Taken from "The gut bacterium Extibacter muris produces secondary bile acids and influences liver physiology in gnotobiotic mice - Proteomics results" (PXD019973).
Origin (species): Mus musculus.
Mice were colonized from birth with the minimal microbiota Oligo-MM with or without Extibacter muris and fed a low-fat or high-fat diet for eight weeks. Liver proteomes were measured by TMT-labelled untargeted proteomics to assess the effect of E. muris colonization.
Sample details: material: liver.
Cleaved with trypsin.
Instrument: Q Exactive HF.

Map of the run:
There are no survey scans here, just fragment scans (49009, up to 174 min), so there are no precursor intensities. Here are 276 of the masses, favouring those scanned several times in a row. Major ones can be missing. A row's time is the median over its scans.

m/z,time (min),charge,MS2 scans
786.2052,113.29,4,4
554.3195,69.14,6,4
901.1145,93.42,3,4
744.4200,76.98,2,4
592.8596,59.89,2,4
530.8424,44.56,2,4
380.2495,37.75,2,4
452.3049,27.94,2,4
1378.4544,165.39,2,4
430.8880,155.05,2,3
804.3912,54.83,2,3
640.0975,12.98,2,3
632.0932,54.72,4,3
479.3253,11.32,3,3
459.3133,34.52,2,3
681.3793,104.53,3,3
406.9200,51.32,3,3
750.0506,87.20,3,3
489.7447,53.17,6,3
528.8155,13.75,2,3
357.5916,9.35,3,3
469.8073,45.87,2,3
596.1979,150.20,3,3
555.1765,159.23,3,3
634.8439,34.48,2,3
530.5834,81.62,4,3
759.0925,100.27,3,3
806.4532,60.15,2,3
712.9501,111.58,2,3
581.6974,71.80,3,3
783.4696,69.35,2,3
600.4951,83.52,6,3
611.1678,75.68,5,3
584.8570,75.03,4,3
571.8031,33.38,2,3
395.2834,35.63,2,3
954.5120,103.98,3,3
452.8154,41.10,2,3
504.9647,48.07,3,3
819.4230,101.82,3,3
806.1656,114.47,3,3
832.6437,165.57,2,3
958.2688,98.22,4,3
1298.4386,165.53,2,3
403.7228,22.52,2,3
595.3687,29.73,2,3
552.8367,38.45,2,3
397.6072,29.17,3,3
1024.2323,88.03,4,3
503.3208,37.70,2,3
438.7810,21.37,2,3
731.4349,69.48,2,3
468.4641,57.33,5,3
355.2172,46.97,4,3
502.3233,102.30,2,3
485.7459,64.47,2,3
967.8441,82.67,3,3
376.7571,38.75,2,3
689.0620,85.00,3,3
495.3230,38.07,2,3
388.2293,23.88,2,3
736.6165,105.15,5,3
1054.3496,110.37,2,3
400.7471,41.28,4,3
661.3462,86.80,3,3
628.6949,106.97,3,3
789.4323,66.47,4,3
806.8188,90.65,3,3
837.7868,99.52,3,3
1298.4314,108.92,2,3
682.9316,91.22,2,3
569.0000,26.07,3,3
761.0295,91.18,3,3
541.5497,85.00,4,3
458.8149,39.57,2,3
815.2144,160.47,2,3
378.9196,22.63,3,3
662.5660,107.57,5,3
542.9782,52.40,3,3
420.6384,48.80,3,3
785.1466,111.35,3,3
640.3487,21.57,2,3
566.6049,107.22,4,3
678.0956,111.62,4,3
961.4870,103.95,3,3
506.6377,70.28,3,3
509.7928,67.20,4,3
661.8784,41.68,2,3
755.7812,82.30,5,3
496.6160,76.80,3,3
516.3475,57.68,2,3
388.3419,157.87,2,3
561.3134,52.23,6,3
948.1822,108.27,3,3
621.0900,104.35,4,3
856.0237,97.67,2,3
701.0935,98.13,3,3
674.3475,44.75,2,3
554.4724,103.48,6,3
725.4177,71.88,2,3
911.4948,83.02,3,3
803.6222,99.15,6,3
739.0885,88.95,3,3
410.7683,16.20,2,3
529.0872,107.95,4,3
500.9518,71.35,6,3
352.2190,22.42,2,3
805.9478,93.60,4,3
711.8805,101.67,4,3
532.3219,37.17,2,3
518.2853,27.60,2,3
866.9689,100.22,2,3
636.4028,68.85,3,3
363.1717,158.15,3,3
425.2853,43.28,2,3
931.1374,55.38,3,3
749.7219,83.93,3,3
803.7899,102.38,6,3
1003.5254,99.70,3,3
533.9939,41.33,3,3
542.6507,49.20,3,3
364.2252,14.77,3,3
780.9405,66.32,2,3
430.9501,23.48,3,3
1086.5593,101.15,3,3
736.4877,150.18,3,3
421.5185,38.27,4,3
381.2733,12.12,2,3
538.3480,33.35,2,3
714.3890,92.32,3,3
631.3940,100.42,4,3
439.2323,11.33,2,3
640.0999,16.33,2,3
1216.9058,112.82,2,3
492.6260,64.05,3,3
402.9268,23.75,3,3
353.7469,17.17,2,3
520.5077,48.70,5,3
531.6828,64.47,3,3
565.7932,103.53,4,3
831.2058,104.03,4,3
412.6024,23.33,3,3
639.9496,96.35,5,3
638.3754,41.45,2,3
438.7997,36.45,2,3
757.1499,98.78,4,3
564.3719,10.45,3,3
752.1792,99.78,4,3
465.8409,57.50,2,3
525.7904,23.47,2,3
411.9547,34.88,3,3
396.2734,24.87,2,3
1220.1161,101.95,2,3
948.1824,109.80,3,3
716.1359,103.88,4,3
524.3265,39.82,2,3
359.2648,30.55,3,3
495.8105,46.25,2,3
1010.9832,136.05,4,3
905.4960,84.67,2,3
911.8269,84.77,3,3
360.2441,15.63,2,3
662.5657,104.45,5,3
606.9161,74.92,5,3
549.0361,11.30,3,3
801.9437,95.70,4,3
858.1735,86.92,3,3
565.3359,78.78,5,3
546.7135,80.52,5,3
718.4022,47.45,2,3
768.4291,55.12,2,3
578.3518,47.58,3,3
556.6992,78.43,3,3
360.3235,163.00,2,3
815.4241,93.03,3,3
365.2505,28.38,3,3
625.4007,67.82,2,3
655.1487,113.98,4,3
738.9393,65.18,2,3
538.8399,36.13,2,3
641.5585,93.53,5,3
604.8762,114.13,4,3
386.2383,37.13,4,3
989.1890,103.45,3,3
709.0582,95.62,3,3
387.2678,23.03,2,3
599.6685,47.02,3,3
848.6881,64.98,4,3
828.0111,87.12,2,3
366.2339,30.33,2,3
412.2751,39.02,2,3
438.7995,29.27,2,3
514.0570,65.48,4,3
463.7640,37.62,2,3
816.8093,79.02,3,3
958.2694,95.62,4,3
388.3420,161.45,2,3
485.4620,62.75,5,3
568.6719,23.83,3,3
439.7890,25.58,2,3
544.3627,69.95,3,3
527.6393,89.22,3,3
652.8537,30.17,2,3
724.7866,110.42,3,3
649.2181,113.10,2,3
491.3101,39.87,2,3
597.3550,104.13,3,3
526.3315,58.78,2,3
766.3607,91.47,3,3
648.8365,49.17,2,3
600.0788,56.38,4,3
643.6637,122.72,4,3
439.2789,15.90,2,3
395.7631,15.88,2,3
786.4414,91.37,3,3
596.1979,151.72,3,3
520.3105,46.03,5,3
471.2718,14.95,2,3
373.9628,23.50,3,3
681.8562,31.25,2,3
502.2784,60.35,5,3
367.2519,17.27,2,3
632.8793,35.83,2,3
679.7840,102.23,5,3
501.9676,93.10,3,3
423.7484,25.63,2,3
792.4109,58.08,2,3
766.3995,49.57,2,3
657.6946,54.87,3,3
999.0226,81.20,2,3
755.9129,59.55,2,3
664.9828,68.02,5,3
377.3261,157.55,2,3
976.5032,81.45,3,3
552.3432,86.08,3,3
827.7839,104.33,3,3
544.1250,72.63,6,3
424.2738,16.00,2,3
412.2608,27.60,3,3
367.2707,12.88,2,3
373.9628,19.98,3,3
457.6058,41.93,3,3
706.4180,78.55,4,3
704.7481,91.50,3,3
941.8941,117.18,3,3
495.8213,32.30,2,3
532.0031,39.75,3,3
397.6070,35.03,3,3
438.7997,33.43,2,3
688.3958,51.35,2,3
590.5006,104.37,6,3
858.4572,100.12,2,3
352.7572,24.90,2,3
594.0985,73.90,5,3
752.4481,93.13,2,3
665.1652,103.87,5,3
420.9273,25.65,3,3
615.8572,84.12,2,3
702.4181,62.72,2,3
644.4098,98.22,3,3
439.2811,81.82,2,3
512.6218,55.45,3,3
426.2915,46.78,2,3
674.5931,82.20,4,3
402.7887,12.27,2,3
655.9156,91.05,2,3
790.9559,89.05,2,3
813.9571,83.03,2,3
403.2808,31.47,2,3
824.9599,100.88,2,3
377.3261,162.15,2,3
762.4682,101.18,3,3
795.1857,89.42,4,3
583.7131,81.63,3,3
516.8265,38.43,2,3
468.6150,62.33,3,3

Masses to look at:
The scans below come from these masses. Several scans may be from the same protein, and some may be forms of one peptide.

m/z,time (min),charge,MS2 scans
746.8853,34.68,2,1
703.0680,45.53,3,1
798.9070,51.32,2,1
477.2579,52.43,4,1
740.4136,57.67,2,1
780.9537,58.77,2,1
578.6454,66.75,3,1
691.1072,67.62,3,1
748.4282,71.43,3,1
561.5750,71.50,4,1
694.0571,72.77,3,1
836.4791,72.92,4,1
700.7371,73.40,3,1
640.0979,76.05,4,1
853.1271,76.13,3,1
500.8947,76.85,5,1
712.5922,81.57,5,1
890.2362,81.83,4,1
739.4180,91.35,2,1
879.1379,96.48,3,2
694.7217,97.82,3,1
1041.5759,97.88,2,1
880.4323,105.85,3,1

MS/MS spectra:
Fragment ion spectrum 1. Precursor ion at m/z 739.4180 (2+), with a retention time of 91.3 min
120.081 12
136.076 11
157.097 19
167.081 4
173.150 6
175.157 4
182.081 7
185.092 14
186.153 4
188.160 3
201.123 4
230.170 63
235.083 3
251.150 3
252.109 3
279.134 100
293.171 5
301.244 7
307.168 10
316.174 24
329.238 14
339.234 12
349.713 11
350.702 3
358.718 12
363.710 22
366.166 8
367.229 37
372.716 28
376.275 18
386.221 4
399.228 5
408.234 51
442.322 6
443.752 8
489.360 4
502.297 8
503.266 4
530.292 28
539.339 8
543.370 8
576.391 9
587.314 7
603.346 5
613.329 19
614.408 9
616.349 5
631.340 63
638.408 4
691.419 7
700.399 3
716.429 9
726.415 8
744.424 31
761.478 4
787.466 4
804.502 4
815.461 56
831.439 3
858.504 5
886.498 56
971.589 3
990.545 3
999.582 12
Marked peaks: {"279.134": "y2", "631.340": "b3", "230.170": "cleaved tag", "815.461": "b5", "886.498": "b6", "408.234": "b5^2", "367.229": "b1", "744.424": "b4", "530.292": "b2", "157.097": "int(SP-28)", "613.329": "b3-18", "185.092": "int(SP)", "999.582": "b7", "339.234": "a1", "136.076": "imm(Y)", "716.429": "a4", "726.415": "b4-18", "502.297": "a2", "443.752": "b6^2", "366.166": "y3", "182.081": "y1", "603.346": "a3", "399.228": "b5-18^2", "858.504": "a6", "201.123": "int(LS)", "167.081": "int(SP-18)", "787.466": "a5", "971.589": "a7"}
What it could be: {"[TMT6plex]-HYTIAALLSPY": "99%"}
Protein: Transthyretin (Ttr, P07309)

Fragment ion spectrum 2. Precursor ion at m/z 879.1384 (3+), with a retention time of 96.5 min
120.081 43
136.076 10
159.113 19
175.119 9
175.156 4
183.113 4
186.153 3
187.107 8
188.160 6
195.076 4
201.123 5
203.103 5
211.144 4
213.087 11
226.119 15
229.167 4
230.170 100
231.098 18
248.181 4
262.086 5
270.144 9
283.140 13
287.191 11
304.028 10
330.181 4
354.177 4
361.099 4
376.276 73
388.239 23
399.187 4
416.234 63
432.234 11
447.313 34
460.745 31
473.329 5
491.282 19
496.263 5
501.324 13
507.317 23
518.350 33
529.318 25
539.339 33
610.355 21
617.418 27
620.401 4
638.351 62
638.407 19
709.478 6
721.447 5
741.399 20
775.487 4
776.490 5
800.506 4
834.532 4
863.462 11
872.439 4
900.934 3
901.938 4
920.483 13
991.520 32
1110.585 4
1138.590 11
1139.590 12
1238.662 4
Marked peaks: {"230.170": "cleaved tag", "376.276": "y1", "416.234": "b2", "529.318": "b3", "507.317": "y2", "388.239": "a2", "741.399": "b5", "501.324": "a3", "287.191": "b1", "721.447": "y4", "620.401": "y3", "872.439": "b6", "834.532": "y5", "900.934": "b14^2"}
What it could be: {"[TMT6plex]-GEIPDMNSILDRDDLTIMK[TMT6plex] at M+1": "99%"}
Protein: Glycogen [starch] synthase, liver (Gys2, Q8VCB3)

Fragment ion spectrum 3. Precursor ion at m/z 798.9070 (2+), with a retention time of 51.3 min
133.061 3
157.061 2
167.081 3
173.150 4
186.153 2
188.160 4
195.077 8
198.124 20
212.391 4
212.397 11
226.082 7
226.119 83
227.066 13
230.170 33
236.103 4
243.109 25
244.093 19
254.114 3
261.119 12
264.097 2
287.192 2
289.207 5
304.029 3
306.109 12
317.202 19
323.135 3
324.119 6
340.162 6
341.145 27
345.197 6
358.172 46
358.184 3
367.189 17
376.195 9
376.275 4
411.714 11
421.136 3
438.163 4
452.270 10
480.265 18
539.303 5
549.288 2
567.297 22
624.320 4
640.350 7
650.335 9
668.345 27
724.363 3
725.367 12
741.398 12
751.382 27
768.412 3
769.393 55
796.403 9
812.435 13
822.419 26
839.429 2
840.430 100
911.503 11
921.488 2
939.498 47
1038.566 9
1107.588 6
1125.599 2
Marked peaks: {"840.430": "b6", "226.119": "int(PQ)", "769.393": "b5", "939.498": "b7", "358.172": "y3", "230.170": "cleaved tag", "668.345": "b4", "341.145": "y3-17", "751.382": "b5-18", "822.419": "b6-18", "243.109": "y2-18", "567.297": "b3", "198.124": "int(PQ-28)", "317.202": "b1", "244.093": "y2-17", "480.265": "b2", "812.435": "a6", "261.119": "y2", "741.398": "a5", "911.503": "a7", "452.270": "a2", "1038.566": "b8", "650.335": "b4-18", "640.350": "a4", "340.162": "y3-18", "1107.588": "b9-18", "539.303": "a3", "289.207": "a1", "133.061": "y1", "921.488": "b7-18", "1125.599": "b9", "549.288": "b3-18"}
What it could be: {"[TMT6plex]-SYSTTAVVSNPQN": "99%"}
Protein: Transthyretin (Ttr, P07309)

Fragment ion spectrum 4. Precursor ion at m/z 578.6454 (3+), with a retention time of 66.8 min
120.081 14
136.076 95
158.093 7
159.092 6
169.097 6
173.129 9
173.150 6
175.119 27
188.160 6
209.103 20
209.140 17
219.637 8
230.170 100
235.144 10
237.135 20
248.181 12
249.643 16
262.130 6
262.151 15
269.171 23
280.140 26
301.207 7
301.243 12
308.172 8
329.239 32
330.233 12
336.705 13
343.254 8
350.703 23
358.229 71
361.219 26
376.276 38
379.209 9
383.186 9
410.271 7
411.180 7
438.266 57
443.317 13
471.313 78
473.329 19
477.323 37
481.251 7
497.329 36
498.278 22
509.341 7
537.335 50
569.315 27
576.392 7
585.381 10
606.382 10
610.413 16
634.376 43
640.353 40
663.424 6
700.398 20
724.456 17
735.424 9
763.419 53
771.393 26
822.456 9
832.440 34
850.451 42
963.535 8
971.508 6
Marked peaks: {"230.170": "cleaved tag", "136.076": "imm(Y)", "471.313": "b2", "358.229": "b1", "763.419": "b4", "634.376": "b3", "850.451": "b5", "640.353": "y6", "832.440": "b5-18", "569.315": "y5", "175.119": "y1", "280.140": "int(AAH)", "361.219": "y3", "771.393": "y7", "498.278": "y4", "209.103": "int(AH)", "237.135": "int(HV)", "209.140": "int(HV-28)", "249.643": "y4^2", "262.151": "y2", "443.317": "a2", "330.233": "a1", "606.382": "a3", "379.209": "int(AAHV)", "735.424": "a4", "822.456": "a5", "963.535": "b6", "308.172": "int(AHV)", "158.093": "y1-17", "411.180": "int(MAAH)", "481.251": "y4-17", "971.508": "y9"}
What it could be: {"[TMT6plex]-QLYESLMAAHVSR": "99%"}
Protein: Protein MIX23 (Mix23, Q8R3Q6)

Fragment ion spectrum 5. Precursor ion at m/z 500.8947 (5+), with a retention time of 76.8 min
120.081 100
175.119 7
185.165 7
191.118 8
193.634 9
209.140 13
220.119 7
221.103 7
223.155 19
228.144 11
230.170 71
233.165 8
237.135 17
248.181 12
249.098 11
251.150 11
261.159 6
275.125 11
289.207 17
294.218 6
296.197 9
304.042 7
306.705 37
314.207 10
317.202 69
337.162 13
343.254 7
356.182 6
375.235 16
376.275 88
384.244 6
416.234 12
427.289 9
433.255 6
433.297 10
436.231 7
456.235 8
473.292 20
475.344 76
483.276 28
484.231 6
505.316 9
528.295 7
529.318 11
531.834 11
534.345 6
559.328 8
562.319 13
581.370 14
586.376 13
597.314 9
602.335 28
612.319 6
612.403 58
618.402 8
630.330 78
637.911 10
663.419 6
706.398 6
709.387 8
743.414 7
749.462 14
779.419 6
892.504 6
Marked peaks: {"120.081": "imm(F)", "376.275": "y1", "630.330": "b4", "475.344": "y2", "230.170": "cleaved tag", "317.202": "b1", "612.403": "y3", "306.705": "y3^2", "483.276": "b3-18", "602.335": "a4", "473.292": "a3", "223.155": "int(HI-28)", "237.135": "int(VH)", "289.207": "a1", "375.235": "y4^2", "749.462": "y4", "581.370": "y8^2", "209.140": "int(VH-28)", "337.162": "int(AQH)", "275.125": "int(HH)", "531.834": "y7^2", "251.150": "int(HI)", "637.911": "y9^2", "314.207": "int(IVT)", "296.197": "int(IVT-18)", "427.289": "int(IVTI)", "233.165": "int(LF-28)", "743.414": "b5", "612.319": "b4-18", "261.159": "int(LF)", "484.231": "int(FAQH)"}
What it could be: {"[TMT6plex]-SPSELFAQHIVTIVHHVK[TMT6plex]": "99%"}
Protein: Thyroid hormone receptor-associated protein 3 (Thrap3, Q569Z6)

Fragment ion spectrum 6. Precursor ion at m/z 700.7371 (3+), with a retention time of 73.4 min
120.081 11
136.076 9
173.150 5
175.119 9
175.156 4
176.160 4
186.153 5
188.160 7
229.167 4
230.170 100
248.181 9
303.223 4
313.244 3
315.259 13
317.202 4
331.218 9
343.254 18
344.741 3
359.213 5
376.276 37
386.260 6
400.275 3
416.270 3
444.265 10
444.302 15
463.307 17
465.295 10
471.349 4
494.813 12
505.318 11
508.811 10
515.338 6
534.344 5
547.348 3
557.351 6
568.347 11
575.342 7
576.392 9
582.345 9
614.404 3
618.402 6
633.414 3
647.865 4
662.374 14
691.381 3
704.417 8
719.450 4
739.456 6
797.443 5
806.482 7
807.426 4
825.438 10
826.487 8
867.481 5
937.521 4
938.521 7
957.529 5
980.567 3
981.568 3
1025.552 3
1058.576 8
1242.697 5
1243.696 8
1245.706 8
Marked peaks: {"230.170": "cleaved tag", "376.276": "y1", "505.318": "y2", "120.081": "imm(F)", "508.811": "b5^2", "465.295": "b4^2", "331.218": "a1", "582.345": "b6^2", "806.482": "y5", "618.402": "y3", "359.213": "b1", "719.450": "y4", "647.865": "b7^2", "937.521": "y6", "691.381": "b8^2"}
What it could be: {"[TMT6plex]-EK[TMT6plex]VNSFMSTLEK[TMT6plex]": "99%"}
Protein: Apolipoprotein A-IV (Apoa4, P06728)

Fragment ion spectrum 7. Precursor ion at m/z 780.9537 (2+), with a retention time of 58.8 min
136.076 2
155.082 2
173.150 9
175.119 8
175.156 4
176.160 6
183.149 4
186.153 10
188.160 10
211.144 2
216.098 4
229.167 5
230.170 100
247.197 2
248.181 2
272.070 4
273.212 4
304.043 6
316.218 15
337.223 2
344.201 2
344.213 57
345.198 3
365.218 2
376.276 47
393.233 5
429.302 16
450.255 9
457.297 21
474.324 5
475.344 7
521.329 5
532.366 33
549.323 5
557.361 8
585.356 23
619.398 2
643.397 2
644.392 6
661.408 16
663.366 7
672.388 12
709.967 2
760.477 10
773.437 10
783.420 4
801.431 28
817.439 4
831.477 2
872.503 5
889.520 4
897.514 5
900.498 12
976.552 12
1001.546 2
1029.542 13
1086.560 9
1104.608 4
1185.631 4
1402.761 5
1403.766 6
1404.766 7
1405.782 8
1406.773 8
Marked peaks: {"230.170": "cleaved tag", "344.213": "b1", "376.276": "y1", "532.366": "y3", "801.431": "b5", "585.356": "b3", "457.297": "b2", "661.408": "y4", "429.302": "a2", "316.218": "a1", "1029.542": "b7", "672.388": "b4", "900.498": "b6", "976.552": "y7", "760.477": "y5", "773.437": "a5", "1086.560": "b8", "557.361": "a3", "475.344": "y2", "644.392": "a4", "872.503": "a6", "1185.631": "b9", "783.420": "b5-18", "889.520": "y6", "216.098": "int(QS)", "1104.608": "y8", "1001.546": "a7", "643.397": "y4-18"}
What it could be: {"[TMT6plex]-NLQSEVEGVK[TMT6plex]": "99%"}
Protein: Vesicle-associated membrane protein 8 (Vamp8, O70404)

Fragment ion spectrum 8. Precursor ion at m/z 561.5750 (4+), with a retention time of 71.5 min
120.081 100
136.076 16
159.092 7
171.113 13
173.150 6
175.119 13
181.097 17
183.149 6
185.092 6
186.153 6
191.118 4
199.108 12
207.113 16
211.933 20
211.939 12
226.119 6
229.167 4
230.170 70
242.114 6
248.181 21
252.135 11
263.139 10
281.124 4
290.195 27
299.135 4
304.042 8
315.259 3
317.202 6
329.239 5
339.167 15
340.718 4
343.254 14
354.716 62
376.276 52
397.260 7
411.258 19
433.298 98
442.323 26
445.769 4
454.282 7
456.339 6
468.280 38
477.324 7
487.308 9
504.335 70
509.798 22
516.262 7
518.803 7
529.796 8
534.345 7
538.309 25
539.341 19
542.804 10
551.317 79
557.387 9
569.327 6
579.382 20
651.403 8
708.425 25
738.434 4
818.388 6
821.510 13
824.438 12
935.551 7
Marked peaks: {"120.081": "imm(F)", "433.298": "y2", "230.170": "cleaved tag", "504.335": "y3", "354.716": "b4^2", "376.276": "y1", "468.280": "b6^2", "290.195": "b3^2", "442.323": "b2", "708.425": "b4", "509.798": "b7-18^2", "579.382": "b3", "411.258": "b5^2", "181.097": "int(PT-18)", "343.254": "b1", "171.113": "int(PT-28)", "821.510": "b5", "199.108": "int(PT)", "824.438": "y14-17^2", "487.308": "y3-17", "651.403": "y4", "518.803": "b7^2", "935.551": "b6", "569.327": "b8^2", "738.434": "y5", "315.259": "a1"}
What it could be: {"[TMT6plex]-IVHELNTTVPTASFAGK[TMT6plex]": "99%"}
Protein: Protein MIX23 (Mix23, Q8R3Q6)

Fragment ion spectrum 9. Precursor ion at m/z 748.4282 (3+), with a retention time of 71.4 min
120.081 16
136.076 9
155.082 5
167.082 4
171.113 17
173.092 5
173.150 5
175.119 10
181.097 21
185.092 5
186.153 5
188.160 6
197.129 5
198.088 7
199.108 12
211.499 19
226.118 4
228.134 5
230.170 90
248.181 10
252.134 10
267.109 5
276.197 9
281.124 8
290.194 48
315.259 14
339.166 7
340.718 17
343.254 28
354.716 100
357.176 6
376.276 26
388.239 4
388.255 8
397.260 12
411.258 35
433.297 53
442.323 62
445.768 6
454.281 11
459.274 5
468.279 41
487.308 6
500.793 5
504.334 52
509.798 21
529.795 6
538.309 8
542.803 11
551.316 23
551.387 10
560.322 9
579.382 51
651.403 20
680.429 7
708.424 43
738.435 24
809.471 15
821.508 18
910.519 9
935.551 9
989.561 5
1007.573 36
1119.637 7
Same neutral mass as scan 8, at another charge and at about the same time. Recurring here: scan 8's b5^2, b6, b6^2, y1, y2, y3, y4 and y5.
Marked peaks: {"354.716": "b4^2", "230.170": "cleaved tag", "442.323": "b2", "433.297": "y2", "504.334": "y3", "579.382": "b3", "290.194": "b3^2", "708.424": "b4", "468.279": "b6^2", "1007.573": "y8", "411.258": "b5^2", "343.254": "b1", "376.276": "y1", "738.435": "y5", "181.097": "int(PT-18)", "509.798": "b7-18^2", "651.403": "y4", "821.508": "b5", "171.113": "int(PT-28)", "120.081": "imm(F)", "809.471": "y6", "315.259": "a1", "199.108": "int(PT)", "551.387": "a3", "560.322": "b8-18^2", "935.551": "b6", "910.519": "y7", "680.429": "a4", "339.166": "int(ELN-18)", "1119.637": "b8-18", "357.176": "int(ELN)", "487.308": "y3-17", "173.092": "int(TA)", "228.134": "int(LN)", "197.129": "int(VP)", "267.109": "int(HE)", "989.561": "y8-18", "459.274": "b6-18^2", "155.082": "int(TA-18)"}
What it could be: {"[TMT6plex]-IVHELNTTVPTASFAGK[TMT6plex]": "99%"}
Protein: Protein MIX23 (Mix23, Q8R3Q6)

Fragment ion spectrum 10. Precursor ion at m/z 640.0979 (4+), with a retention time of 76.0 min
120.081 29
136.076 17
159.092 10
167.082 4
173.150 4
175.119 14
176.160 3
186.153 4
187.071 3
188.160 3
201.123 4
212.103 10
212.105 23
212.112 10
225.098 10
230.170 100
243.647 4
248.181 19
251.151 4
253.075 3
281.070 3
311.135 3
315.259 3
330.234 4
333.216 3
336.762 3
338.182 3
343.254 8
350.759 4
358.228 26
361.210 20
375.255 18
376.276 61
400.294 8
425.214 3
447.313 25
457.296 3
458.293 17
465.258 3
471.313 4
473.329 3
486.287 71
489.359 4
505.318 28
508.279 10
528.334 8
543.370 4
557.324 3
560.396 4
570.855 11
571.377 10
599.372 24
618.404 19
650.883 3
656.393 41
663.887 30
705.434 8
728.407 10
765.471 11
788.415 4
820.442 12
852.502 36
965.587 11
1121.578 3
Marked peaks: {"230.170": "cleaved tag", "486.287": "b2", "376.276": "y1", "656.393": "b4", "852.502": "y5", "120.081": "imm(F)", "505.318": "y2", "358.228": "b1", "599.372": "b3", "618.404": "y3", "458.293": "a2", "965.587": "y6", "765.471": "y4", "212.103": "int(PN)", "225.098": "int(SH)", "571.377": "a3", "330.234": "a1", "251.151": "int(HL)", "201.123": "int(LS)", "187.071": "int(GE)", "338.182": "int(SHL)", "425.214": "int(SHLS)"}
What it could be: {"[TMT6plex]-QQLGPNSGEVESHLSFLEK[TMT6plex]": "99%"}
Protein: Apolipoprotein A-IV (Apoa4, P06728)

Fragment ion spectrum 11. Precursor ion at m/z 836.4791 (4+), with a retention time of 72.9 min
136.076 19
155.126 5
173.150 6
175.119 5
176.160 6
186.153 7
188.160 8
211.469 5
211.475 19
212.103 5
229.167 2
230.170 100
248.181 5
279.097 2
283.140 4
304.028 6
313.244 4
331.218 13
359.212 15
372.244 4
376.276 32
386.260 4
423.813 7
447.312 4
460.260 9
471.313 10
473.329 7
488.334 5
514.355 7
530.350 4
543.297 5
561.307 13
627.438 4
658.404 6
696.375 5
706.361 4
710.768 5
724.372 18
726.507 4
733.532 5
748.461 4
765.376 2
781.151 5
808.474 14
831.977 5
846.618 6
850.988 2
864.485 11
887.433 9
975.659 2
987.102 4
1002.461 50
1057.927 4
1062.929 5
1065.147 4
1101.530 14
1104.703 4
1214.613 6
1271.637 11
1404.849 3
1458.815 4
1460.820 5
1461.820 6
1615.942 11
Marked peaks: {"230.170": "cleaved tag", "1002.461": "b6", "376.276": "y1", "136.076": "imm(Y)", "724.372": "b4", "359.212": "b1", "808.474": "y10^2", "1101.530": "b7", "561.307": "b3", "331.218": "a1", "1615.942": "y10", "1271.637": "b9", "864.485": "b11^2", "887.433": "b5", "460.260": "b2", "423.813": "y3^2", "514.355": "int(GVK[TMT6plex])", "846.618": "y3", "1214.613": "b8", "658.404": "y11^3", "781.151": "y15^3", "831.977": "prec-18^4", "733.532": "y2", "488.334": "y4^2", "543.297": "b3-18", "696.375": "a4", "212.103": "int(PN)", "987.102": "y11^2", "1065.147": "y13^2", "627.438": "int(LGVK[TMT6plex])", "1104.703": "y5", "283.140": "int(PNA)", "706.361": "b4-18", "1404.849": "y8", "975.659": "y4", "279.097": "int(YD)"}
What it could be: {"[TMT6plex]-ETTYYDVLGVK[TMT6plex]PNATQEELK[TMT6plex]K[TMT6plex]": "99%"}
Protein: DnaJ homolog subfamily A member 1 (Dnaja1, P63037)

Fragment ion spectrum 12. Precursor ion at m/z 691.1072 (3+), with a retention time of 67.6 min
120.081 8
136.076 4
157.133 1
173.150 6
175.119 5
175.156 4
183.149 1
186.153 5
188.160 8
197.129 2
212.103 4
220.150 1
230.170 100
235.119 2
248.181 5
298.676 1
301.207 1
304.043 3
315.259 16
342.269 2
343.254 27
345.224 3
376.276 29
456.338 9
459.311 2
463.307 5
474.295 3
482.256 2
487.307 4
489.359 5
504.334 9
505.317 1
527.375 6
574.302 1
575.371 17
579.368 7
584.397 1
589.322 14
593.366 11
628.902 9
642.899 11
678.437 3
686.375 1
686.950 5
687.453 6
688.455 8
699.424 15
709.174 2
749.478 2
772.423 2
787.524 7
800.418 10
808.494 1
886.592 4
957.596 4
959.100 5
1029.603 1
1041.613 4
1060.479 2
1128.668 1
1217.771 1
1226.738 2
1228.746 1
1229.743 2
Marked peaks: {"230.170": "cleaved tag", "376.276": "y1", "343.254": "b1", "575.371": "y3", "315.259": "a1", "699.424": "b5", "593.366": "b7^2", "642.899": "b8^2", "456.338": "b2", "504.334": "y2", "688.455": "y4", "787.524": "y5", "527.375": "b3", "687.453": "y8^2 M+1", "686.950": "y8^2", "487.307": "y2-17", "886.592": "y6", "678.437": "y8-17^2", "808.494": "y11^2", "584.397": "b4"}
What it could be: {"[TMT6plex]-IIAGDK[TMT6plex]EVVIAQK[TMT6plex]": "99%"}
Protein: Protein transport protein Sec31A (Sec31a, Q3UPL0)

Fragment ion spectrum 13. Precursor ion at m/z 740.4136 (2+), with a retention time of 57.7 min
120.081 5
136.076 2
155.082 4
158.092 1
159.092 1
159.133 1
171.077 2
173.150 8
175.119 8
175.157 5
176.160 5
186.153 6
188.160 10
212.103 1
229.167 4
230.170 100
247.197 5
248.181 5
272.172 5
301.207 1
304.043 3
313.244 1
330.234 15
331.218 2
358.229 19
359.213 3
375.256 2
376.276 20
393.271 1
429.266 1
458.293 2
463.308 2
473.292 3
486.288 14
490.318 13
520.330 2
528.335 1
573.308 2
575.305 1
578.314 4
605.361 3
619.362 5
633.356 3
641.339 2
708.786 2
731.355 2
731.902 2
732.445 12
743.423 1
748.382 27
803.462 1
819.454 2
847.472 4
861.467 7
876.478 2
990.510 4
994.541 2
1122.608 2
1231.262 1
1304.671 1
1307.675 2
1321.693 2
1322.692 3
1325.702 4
Marked peaks: {"230.170": "cleaved tag", "748.382": "b4", "376.276": "y1", "358.229": "b1", "330.234": "a1", "486.288": "b2", "490.318": "y2", "732.445": "y4", "861.467": "b5", "619.362": "y3", "120.081": "imm(F)", "990.510": "b6", "847.472": "y5", "633.356": "b3", "473.292": "y2-17", "605.361": "a3", "994.541": "y6", "731.355": "b4-17", "731.902": "prec-17^2", "1122.608": "y7", "458.293": "a2"}
What it could be: {"[TMT6plex]-QQFDLENK[TMT6plex]": "99%"}
Protein: Phosphoglucomutase-1 (Pgm1, Q9D0F9)

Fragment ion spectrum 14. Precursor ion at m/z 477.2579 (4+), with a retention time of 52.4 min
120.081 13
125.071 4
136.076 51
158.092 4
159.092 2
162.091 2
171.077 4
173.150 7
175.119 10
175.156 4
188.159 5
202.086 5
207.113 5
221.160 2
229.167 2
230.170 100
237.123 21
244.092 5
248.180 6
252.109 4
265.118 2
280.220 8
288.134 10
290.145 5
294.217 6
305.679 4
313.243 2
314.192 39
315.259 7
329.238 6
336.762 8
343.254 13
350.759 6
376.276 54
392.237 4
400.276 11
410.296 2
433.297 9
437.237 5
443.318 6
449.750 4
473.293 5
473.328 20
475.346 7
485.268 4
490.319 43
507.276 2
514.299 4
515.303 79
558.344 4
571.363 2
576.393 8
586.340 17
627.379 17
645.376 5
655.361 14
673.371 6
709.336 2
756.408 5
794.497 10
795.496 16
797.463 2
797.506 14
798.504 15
Marked peaks: {"230.170": "cleaved tag", "515.303": "b3", "376.276": "y1", "136.076": "imm(Y)", "490.319": "y2", "314.192": "y3^2", "237.123": "int(TY-28)", "627.379": "y3", "586.340": "b4", "655.361": "b5-18", "343.254": "b1", "400.276": "b2", "315.259": "a1", "673.371": "b5", "756.408": "b6-18", "645.376": "a5", "244.092": "int(GDA)", "473.293": "y2-17", "558.344": "a4", "485.268": "y7^2", "305.679": "y3-17^2", "392.237": "y5^2", "252.109": "int(HN)", "449.750": "y6^2", "265.118": "int(TY)"}
What it could be: {"[TMT6plex]-LGDASTYADGVHNK[TMT6plex]": "99%"}
Protein: Apolipoprotein A-IV (Apoa4, P06728)

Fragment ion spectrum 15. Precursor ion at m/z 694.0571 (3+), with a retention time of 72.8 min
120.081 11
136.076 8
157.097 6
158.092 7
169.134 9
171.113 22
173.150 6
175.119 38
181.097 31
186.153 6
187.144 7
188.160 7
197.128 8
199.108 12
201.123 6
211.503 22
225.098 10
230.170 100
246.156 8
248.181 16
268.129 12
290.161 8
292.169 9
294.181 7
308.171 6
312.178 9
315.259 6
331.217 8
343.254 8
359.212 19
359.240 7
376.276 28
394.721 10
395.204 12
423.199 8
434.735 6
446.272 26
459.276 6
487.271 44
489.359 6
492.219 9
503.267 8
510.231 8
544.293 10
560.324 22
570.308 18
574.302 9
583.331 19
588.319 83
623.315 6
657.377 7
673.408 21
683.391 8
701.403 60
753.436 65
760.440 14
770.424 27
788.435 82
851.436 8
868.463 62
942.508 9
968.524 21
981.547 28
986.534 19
Marked peaks: {"230.170": "cleaved tag", "588.319": "b3", "788.435": "b5", "753.436": "y7", "868.463": "y8", "701.403": "b4", "487.271": "b2", "175.119": "y1", "181.097": "int(PT-18)", "981.547": "y9", "770.424": "b5-18", "446.272": "y4", "171.113": "int(GL)", "560.324": "a3", "968.524": "b7-18", "673.408": "a4", "583.331": "y5", "359.212": "b1", "986.534": "b7", "570.308": "b3-18", "760.440": "a5", "199.108": "int(PT)", "395.204": "int(GLHS)", "225.098": "int(HS)", "292.169": "y5^2", "331.217": "a1", "851.436": "y8-17", "246.156": "y2", "423.199": "int(N[Deamidated]GLH)", "683.391": "b4-18", "158.092": "y1-17", "359.240": "y3", "201.123": "int(LS)", "434.735": "y8^2", "308.171": "int(GLH)", "459.276": "a2"}
What it could be: {"[TMT6plex]-EQTLSPTIIN[Deamidated]GLHSIAR": "99%"}
Protein: Protein transport protein Sec31A (Sec31a, Q3UPL0)

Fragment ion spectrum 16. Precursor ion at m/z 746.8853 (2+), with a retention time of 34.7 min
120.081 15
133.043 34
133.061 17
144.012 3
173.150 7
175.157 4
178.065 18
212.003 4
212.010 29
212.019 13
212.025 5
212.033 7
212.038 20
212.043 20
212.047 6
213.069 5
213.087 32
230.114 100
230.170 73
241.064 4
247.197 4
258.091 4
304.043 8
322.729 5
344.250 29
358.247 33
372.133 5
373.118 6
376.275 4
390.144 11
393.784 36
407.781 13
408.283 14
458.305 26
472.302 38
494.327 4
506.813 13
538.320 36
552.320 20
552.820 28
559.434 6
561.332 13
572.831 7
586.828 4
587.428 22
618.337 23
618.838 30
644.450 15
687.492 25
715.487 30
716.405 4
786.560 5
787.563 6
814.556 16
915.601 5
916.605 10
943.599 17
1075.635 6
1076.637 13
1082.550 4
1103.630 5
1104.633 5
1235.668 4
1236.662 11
Marked peaks: {"230.114": "y2", "230.170": "cleaved tag", "472.302": "b5^2", "133.043": "imm(C(cam))", "213.087": "y2-17", "715.487": "b3", "687.492": "a3", "587.428": "b1", "552.320": "b6^2", "133.061": "y1", "943.599": "b5", "814.556": "b4", "644.450": "b2", "407.781": "b4^2", "390.144": "y3", "1075.635": "a6", "373.118": "y3-17", "559.434": "a1", "787.563": "a4 M+1", "786.560": "a4", "915.601": "a5", "372.133": "y3-18", "1104.633": "b6 M+1", "1103.630": "b6"}
What it could be: {"[TMT6plex]-K[TMT6plex]GAVEC[Carbamidomethyl]C[Carbamidomethyl]PN": "99%"}
Protein: DnaJ homolog subfamily A member 1 (Dnaja1, P63037)

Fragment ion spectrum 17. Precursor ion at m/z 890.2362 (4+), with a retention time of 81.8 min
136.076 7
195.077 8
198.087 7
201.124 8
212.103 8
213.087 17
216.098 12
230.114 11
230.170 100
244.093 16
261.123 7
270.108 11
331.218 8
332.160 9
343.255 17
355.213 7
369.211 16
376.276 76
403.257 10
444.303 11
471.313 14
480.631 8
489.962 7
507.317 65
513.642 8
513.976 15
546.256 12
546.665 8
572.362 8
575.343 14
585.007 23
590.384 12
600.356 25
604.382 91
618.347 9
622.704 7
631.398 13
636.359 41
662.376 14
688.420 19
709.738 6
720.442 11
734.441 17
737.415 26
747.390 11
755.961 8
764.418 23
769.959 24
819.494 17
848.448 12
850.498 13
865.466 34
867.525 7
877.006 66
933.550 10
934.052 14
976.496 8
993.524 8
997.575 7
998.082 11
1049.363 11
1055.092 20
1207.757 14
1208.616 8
Marked peaks: {"230.170": "cleaved tag", "604.382": "b6^2", "376.276": "y1", "877.006": "b11^2", "507.317": "y2", "636.359": "y3", "865.466": "y5", "737.415": "b4", "600.356": "b3", "769.959": "b9^2", "585.007": "b11^3", "764.418": "y4", "1055.092": "b14^2", "734.441": "b8^2", "819.494": "b10^2", "343.255": "b1", "369.211": "b4^2", "244.093": "int(QD)", "934.052": "b12^2 M+1", "1207.757": "b6", "471.313": "b2", "850.498": "b5", "546.256": "int(PYAVD)", "216.098": "int(NT)", "998.082": "b13^2 M+1", "230.114": "int(TQ)", "747.390": "y4-17", "933.550": "b12^2", "403.257": "b6^3", "618.347": "y3-18", "332.160": "int(PYA)", "513.642": "b9^3", "546.665": "b10^3", "572.362": "a3", "976.496": "y6-17", "212.103": "int(TQ-18)", "1208.616": "y8", "993.524": "y6", "198.087": "int(NT-18)", "622.704": "b12^3", "136.076": "imm(Y)", "489.962": "b8^3", "997.575": "b13^2", "261.123": "int(PY)"}
What it could be: {"[TMT6plex]-LQEHLK[TMT6plex]PYAVDLQDQINTQTQEMK[TMT6plex]": "99%"}
Protein: Apolipoprotein A-IV (Apoa4, P06728)

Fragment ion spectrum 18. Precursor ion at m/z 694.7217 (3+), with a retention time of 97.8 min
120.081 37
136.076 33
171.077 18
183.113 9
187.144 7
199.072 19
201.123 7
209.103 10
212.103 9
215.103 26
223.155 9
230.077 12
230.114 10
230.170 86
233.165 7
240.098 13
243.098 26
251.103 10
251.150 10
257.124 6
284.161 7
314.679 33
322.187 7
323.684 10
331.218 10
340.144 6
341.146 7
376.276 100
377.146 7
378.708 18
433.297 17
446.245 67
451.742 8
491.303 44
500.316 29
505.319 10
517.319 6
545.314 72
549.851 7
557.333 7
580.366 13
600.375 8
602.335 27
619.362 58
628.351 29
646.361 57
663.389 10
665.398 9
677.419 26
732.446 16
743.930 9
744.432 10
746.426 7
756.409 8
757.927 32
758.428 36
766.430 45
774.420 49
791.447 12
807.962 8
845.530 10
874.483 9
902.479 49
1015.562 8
Marked peaks: {"376.276": "y1", "230.170": "cleaved tag", "545.314": "b3", "446.245": "b2", "619.362": "y3", "646.361": "b4", "902.479": "b6", "774.420": "b5", "766.430": "y4", "491.303": "y2", "120.081": "imm(F)", "628.351": "b4-18", "602.335": "y3-17", "215.103": "int(DV)", "230.114": "int(TQ)", "331.218": "b1", "183.113": "int(VT-18)", "874.483": "a6", "212.103": "int(TQ-18)", "756.409": "b5-18", "1015.562": "b7", "201.123": "int(VT)", "746.426": "a5", "517.319": "a3", "257.124": "int(QQ)"}
What it could be: {"[TMT6plex]-TDVTQQLSTLFQDK[TMT6plex]": "99%"}
Protein: Apolipoprotein A-IV (Apoa4, P06728)

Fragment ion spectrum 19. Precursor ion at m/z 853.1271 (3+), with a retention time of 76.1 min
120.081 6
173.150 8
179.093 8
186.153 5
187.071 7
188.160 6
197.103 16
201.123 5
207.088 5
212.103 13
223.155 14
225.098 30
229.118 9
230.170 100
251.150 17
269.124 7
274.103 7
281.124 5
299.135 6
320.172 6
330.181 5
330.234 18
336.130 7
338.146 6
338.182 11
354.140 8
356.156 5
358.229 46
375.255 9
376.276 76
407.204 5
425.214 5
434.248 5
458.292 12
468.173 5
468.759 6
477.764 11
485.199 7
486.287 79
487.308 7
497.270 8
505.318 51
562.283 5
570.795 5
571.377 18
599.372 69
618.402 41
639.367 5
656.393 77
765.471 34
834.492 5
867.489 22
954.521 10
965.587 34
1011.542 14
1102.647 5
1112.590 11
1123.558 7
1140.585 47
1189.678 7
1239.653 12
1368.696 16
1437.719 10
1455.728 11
Same neutral mass as scan 10, in a different charge state and at about the same time. Shared peaks include scan 10's b2, b3, b4, y1, y2, y3, y4 and y6.
Marked peaks: {"230.170": "cleaved tag", "486.287": "b2", "656.393": "b4", "376.276": "y1", "599.372": "b3", "505.318": "y2", "1140.585": "b9", "358.229": "b1", "618.402": "y3", "765.471": "y4", "965.587": "y6", "225.098": "int(SH)", "867.489": "b6", "571.377": "a3", "330.234": "a1", "251.150": "int(HL)", "197.103": "int(SH-28)", "1368.696": "b11", "1011.542": "b8", "223.155": "int(HL-28)", "212.103": "int(PN)", "1239.653": "b10", "458.292": "a2", "1455.728": "b12", "1112.590": "a9", "338.182": "int(SHL)", "1437.719": "b12-18", "954.521": "b7", "229.118": "int(EV)", "354.140": "int(ESH)", "485.199": "int(PNSGE)", "336.130": "int(ESH-18)", "187.071": "int(GE)", "274.103": "int(SGE)", "269.124": "int(GPN)", "1189.678": "y8", "487.308": "y2-18", "1123.558": "b9-17", "120.081": "imm(F)", "299.135": "int(PNS)", "320.172": "int(SHL-18)", "1102.647": "y7", "281.124": "int(PNS-18)", "425.214": "int(SHLS)", "356.156": "int(GPNS)", "834.492": "y5-18", "207.088": "int(SH-18)", "201.123": "int(LS)", "639.367": "b4-17"}
What it could be: {"[TMT6plex]-QQLGPNSGEVESHLSFLEK[TMT6plex]": "99%"}
Protein: Apolipoprotein A-IV (Apoa4, P06728)

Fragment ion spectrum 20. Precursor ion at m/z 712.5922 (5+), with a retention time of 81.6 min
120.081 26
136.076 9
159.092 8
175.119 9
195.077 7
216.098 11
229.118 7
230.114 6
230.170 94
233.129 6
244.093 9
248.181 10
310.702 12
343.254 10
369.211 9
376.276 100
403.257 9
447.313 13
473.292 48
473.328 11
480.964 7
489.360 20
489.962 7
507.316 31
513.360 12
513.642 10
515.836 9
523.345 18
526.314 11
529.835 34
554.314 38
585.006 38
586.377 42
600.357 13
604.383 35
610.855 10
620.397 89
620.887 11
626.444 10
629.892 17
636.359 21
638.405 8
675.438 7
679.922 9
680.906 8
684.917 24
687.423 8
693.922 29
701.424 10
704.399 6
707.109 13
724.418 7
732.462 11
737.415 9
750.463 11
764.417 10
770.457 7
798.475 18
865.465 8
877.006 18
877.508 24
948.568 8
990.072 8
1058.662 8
Marked peaks: {"376.276": "y1", "230.170": "cleaved tag", "585.006": "b11^3", "604.383": "b6^2", "507.316": "y2", "877.508": "b11^2 M+1", "636.359": "y3", "877.006": "b11^2", "600.357": "b3", "764.417": "y4", "343.254": "b1", "513.642": "b9^3", "369.211": "b4^2", "403.257": "b6^3", "136.076": "imm(Y)", "737.415": "b4", "865.465": "y5", "489.962": "b8^3"}
What it could be: {"[TMT6plex]-LQEHLK[TMT6plex]PYAVDLQDQINTQTQEMK[TMT6plex] at M+1": "95%"}
Protein: Apolipoprotein A-IV (Apoa4, P06728)

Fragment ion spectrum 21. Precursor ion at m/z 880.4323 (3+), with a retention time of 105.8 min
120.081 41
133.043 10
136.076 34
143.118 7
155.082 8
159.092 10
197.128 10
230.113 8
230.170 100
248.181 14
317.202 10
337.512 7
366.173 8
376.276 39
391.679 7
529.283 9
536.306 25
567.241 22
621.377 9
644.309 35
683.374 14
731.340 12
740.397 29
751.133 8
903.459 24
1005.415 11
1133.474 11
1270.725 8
Marked peaks: {"230.170": "cleaved tag", "120.081": "imm(F)", "376.276": "y1", "644.309": "b4", "136.076": "imm(Y)", "740.397": "y4", "536.306": "y2", "903.459": "y5", "683.374": "y3", "731.340": "b5", "1005.415": "b7", "1133.474": "b8", "133.043": "imm(C(cam))", "317.202": "b1", "529.283": "b3", "230.113": "int(TQ)"}
What it could be: {"[TMT6plex]-SPDDSC[Carbamidomethyl]NQLTQFLYGFC[Carbamidomethyl]K[TMT6plex] at M+1": "99%"}
Protein: Glycogen [starch] synthase, liver (Gys2, Q8VCB3)

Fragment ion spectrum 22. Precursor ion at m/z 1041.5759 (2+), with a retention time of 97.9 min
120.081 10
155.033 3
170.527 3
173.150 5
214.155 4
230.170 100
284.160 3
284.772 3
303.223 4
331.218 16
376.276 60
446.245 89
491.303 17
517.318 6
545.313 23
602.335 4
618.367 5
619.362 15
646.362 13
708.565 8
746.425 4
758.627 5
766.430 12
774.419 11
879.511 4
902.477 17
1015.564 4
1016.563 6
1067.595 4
Same neutral mass as scan 18, in a different charge state and at about the same time. Recurring here: scan 18's b4, b5, b6, b7, y1, y2, y3 and y4.
Marked peaks: {"230.170": "cleaved tag", "446.245": "b2", "376.276": "y1", "545.313": "b3", "902.477": "b6", "491.303": "y2", "331.218": "b1", "619.362": "y3", "646.362": "b4", "766.430": "y4", "774.419": "b5", "120.081": "imm(F)", "517.318": "a3", "618.367": "a4", "303.223": "a1", "1015.564": "b7", "602.335": "y3-17", "1067.595": "y7", "879.511": "y5", "746.425": "a5"}
What it could be: {"[TMT6plex]-TDVTQQLSTLFQDK[TMT6plex]": "99%"}
Protein: Apolipoprotein A-IV (Apoa4, P06728)

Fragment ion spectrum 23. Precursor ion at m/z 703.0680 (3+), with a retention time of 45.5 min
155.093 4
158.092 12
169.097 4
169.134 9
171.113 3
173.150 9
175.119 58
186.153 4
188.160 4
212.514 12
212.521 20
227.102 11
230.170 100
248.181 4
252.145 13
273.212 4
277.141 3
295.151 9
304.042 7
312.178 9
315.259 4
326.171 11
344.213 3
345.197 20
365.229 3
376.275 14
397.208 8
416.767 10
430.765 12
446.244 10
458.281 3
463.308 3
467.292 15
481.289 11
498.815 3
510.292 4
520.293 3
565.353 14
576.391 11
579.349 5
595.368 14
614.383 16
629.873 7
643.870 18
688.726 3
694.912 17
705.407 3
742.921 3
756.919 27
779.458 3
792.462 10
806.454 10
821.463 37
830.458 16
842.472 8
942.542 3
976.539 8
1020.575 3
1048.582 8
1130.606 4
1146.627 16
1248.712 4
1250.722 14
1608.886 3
Marked peaks: {"230.170": "cleaved tag", "175.119": "y1", "821.463": "y7", "756.919": "b10^2", "345.197": "b1", "643.870": "b8^2", "1146.627": "y10", "595.368": "y5", "430.765": "b4^2", "158.092": "y1-17", "326.171": "int(PVE)", "481.289": "b5^2", "446.244": "b2", "806.454": "b11^2", "295.151": "y2-17", "312.178": "y2", "397.208": "int(PEVA)", "579.349": "b7^2", "510.292": "int(PEVAI)"}
What it could be: {"[TMT6plex]-DTGK[TMT6plex]TPVEPEVAIHR": "99%"}
Protein: Small ribosomal subunit protein uS10 (Rps20, P60867)

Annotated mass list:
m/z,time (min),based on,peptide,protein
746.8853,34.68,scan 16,[TMT6plex]-K[TMT6plex]GAVEC[Carbamidomethyl]C[Carbamidomethyl]PN,Dnaja1
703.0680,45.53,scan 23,[TMT6plex]-DTGK[TMT6plex]TPVEPEVAIHR,Rps20
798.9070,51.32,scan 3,[TMT6plex]-SYSTTAVVSNPQN,Ttr
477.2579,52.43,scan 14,[TMT6plex]-LGDASTYADGVHNK[TMT6plex],Apoa4
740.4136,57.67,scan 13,[TMT6plex]-QQFDLENK[TMT6plex],Pgm1
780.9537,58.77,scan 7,[TMT6plex]-NLQSEVEGVK[TMT6plex],Vamp8
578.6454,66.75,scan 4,[TMT6plex]-QLYESLMAAHVSR,Mix23
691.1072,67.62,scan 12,[TMT6plex]-IIAGDK[TMT6plex]EVVIAQK[TMT6plex],Sec31a
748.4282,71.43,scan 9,[TMT6plex]-IVHELNTTVPTASFAGK[TMT6plex],Mix23
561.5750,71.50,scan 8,[TMT6plex]-IVHELNTTVPTASFAGK[TMT6plex],Mix23
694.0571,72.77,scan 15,[TMT6plex]-EQTLSPTIIN[Deamidated]GLHSIAR,Sec31a
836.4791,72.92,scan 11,[TMT6plex]-ETTYYDVLGVK[TMT6plex]PNATQEELK[TMT6plex]K[TMT6plex],Dnaja1
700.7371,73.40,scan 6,[TMT6plex]-EK[TMT6plex]VNSFMSTLEK[TMT6plex],Apoa4
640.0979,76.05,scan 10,[TMT6plex]-QQLGPNSGEVESHLSFLEK[TMT6plex],Apoa4
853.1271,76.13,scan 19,[TMT6plex]-QQLGPNSGEVESHLSFLEK[TMT6plex],Apoa4
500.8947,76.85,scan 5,[TMT6plex]-SPSELFAQHIVTIVHHVK[TMT6plex],Thrap3
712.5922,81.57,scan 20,[TMT6plex]-LQEHLK[TMT6plex]PYAVDLQDQINTQTQEMK[TMT6plex] at M+1,Apoa4
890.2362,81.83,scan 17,[TMT6plex]-LQEHLK[TMT6plex]PYAVDLQDQINTQTQEMK[TMT6plex],Apoa4
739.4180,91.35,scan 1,[TMT6plex]-HYTIAALLSPY,Ttr
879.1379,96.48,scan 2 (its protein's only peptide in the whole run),[TMT6plex]-GEIPDMNSILDRDDLTIMK[TMT6plex] at M+1,Gys2 (rests on one peptide)
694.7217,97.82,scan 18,[TMT6plex]-TDVTQQLSTLFQDK[TMT6plex],Apoa4
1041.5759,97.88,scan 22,[TMT6plex]-TDVTQQLSTLFQDK[TMT6plex],Apoa4
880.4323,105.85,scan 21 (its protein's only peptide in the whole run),[TMT6plex]-SPDDSC[Carbamidomethyl]NQLTQFLYGFC[Carbamidomethyl]K[TMT6plex] at M+1,Gys2 (rests on one peptide)

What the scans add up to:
- Scans 1 and 3: 2 peptides of Transthyretin (Ttr, P07309). These scans cover residues 124-147 of its 147 residues.
- Scans 2 and 21: 2 peptides of Glycogen [starch] synthase, liver (Gys2, Q8VCB3). These scans cover residues 411-429 and 559-576 of its 704 residues.
- Scans 4, 8 and 9: 2 peptides of Protein MIX23 (Mix23, Q8R3Q6). These scans cover residues 30-46 and 55-67 of its 144 residues.
- Scans 6, 10, 14, 17, 18, 19, 20 and 22: 5 peptides of Apolipoprotein A-IV (Apoa4, P06728). These scans cover residues 52-79, 131-154, 327-345 and 349-360 of its 395 residues.
- Scans 11 and 16: 2 peptides of DnaJ homolog subfamily A member 1 (Dnaja1, P63037). These scans cover residues 4-24 and 144-152 of its 397 residues.
- Scans 12 and 15: 2 peptides of Protein transport protein Sec31A (Sec31a, Q3UPL0). These scans cover residues 106-118 and 1169-1185 of its 1230 residues.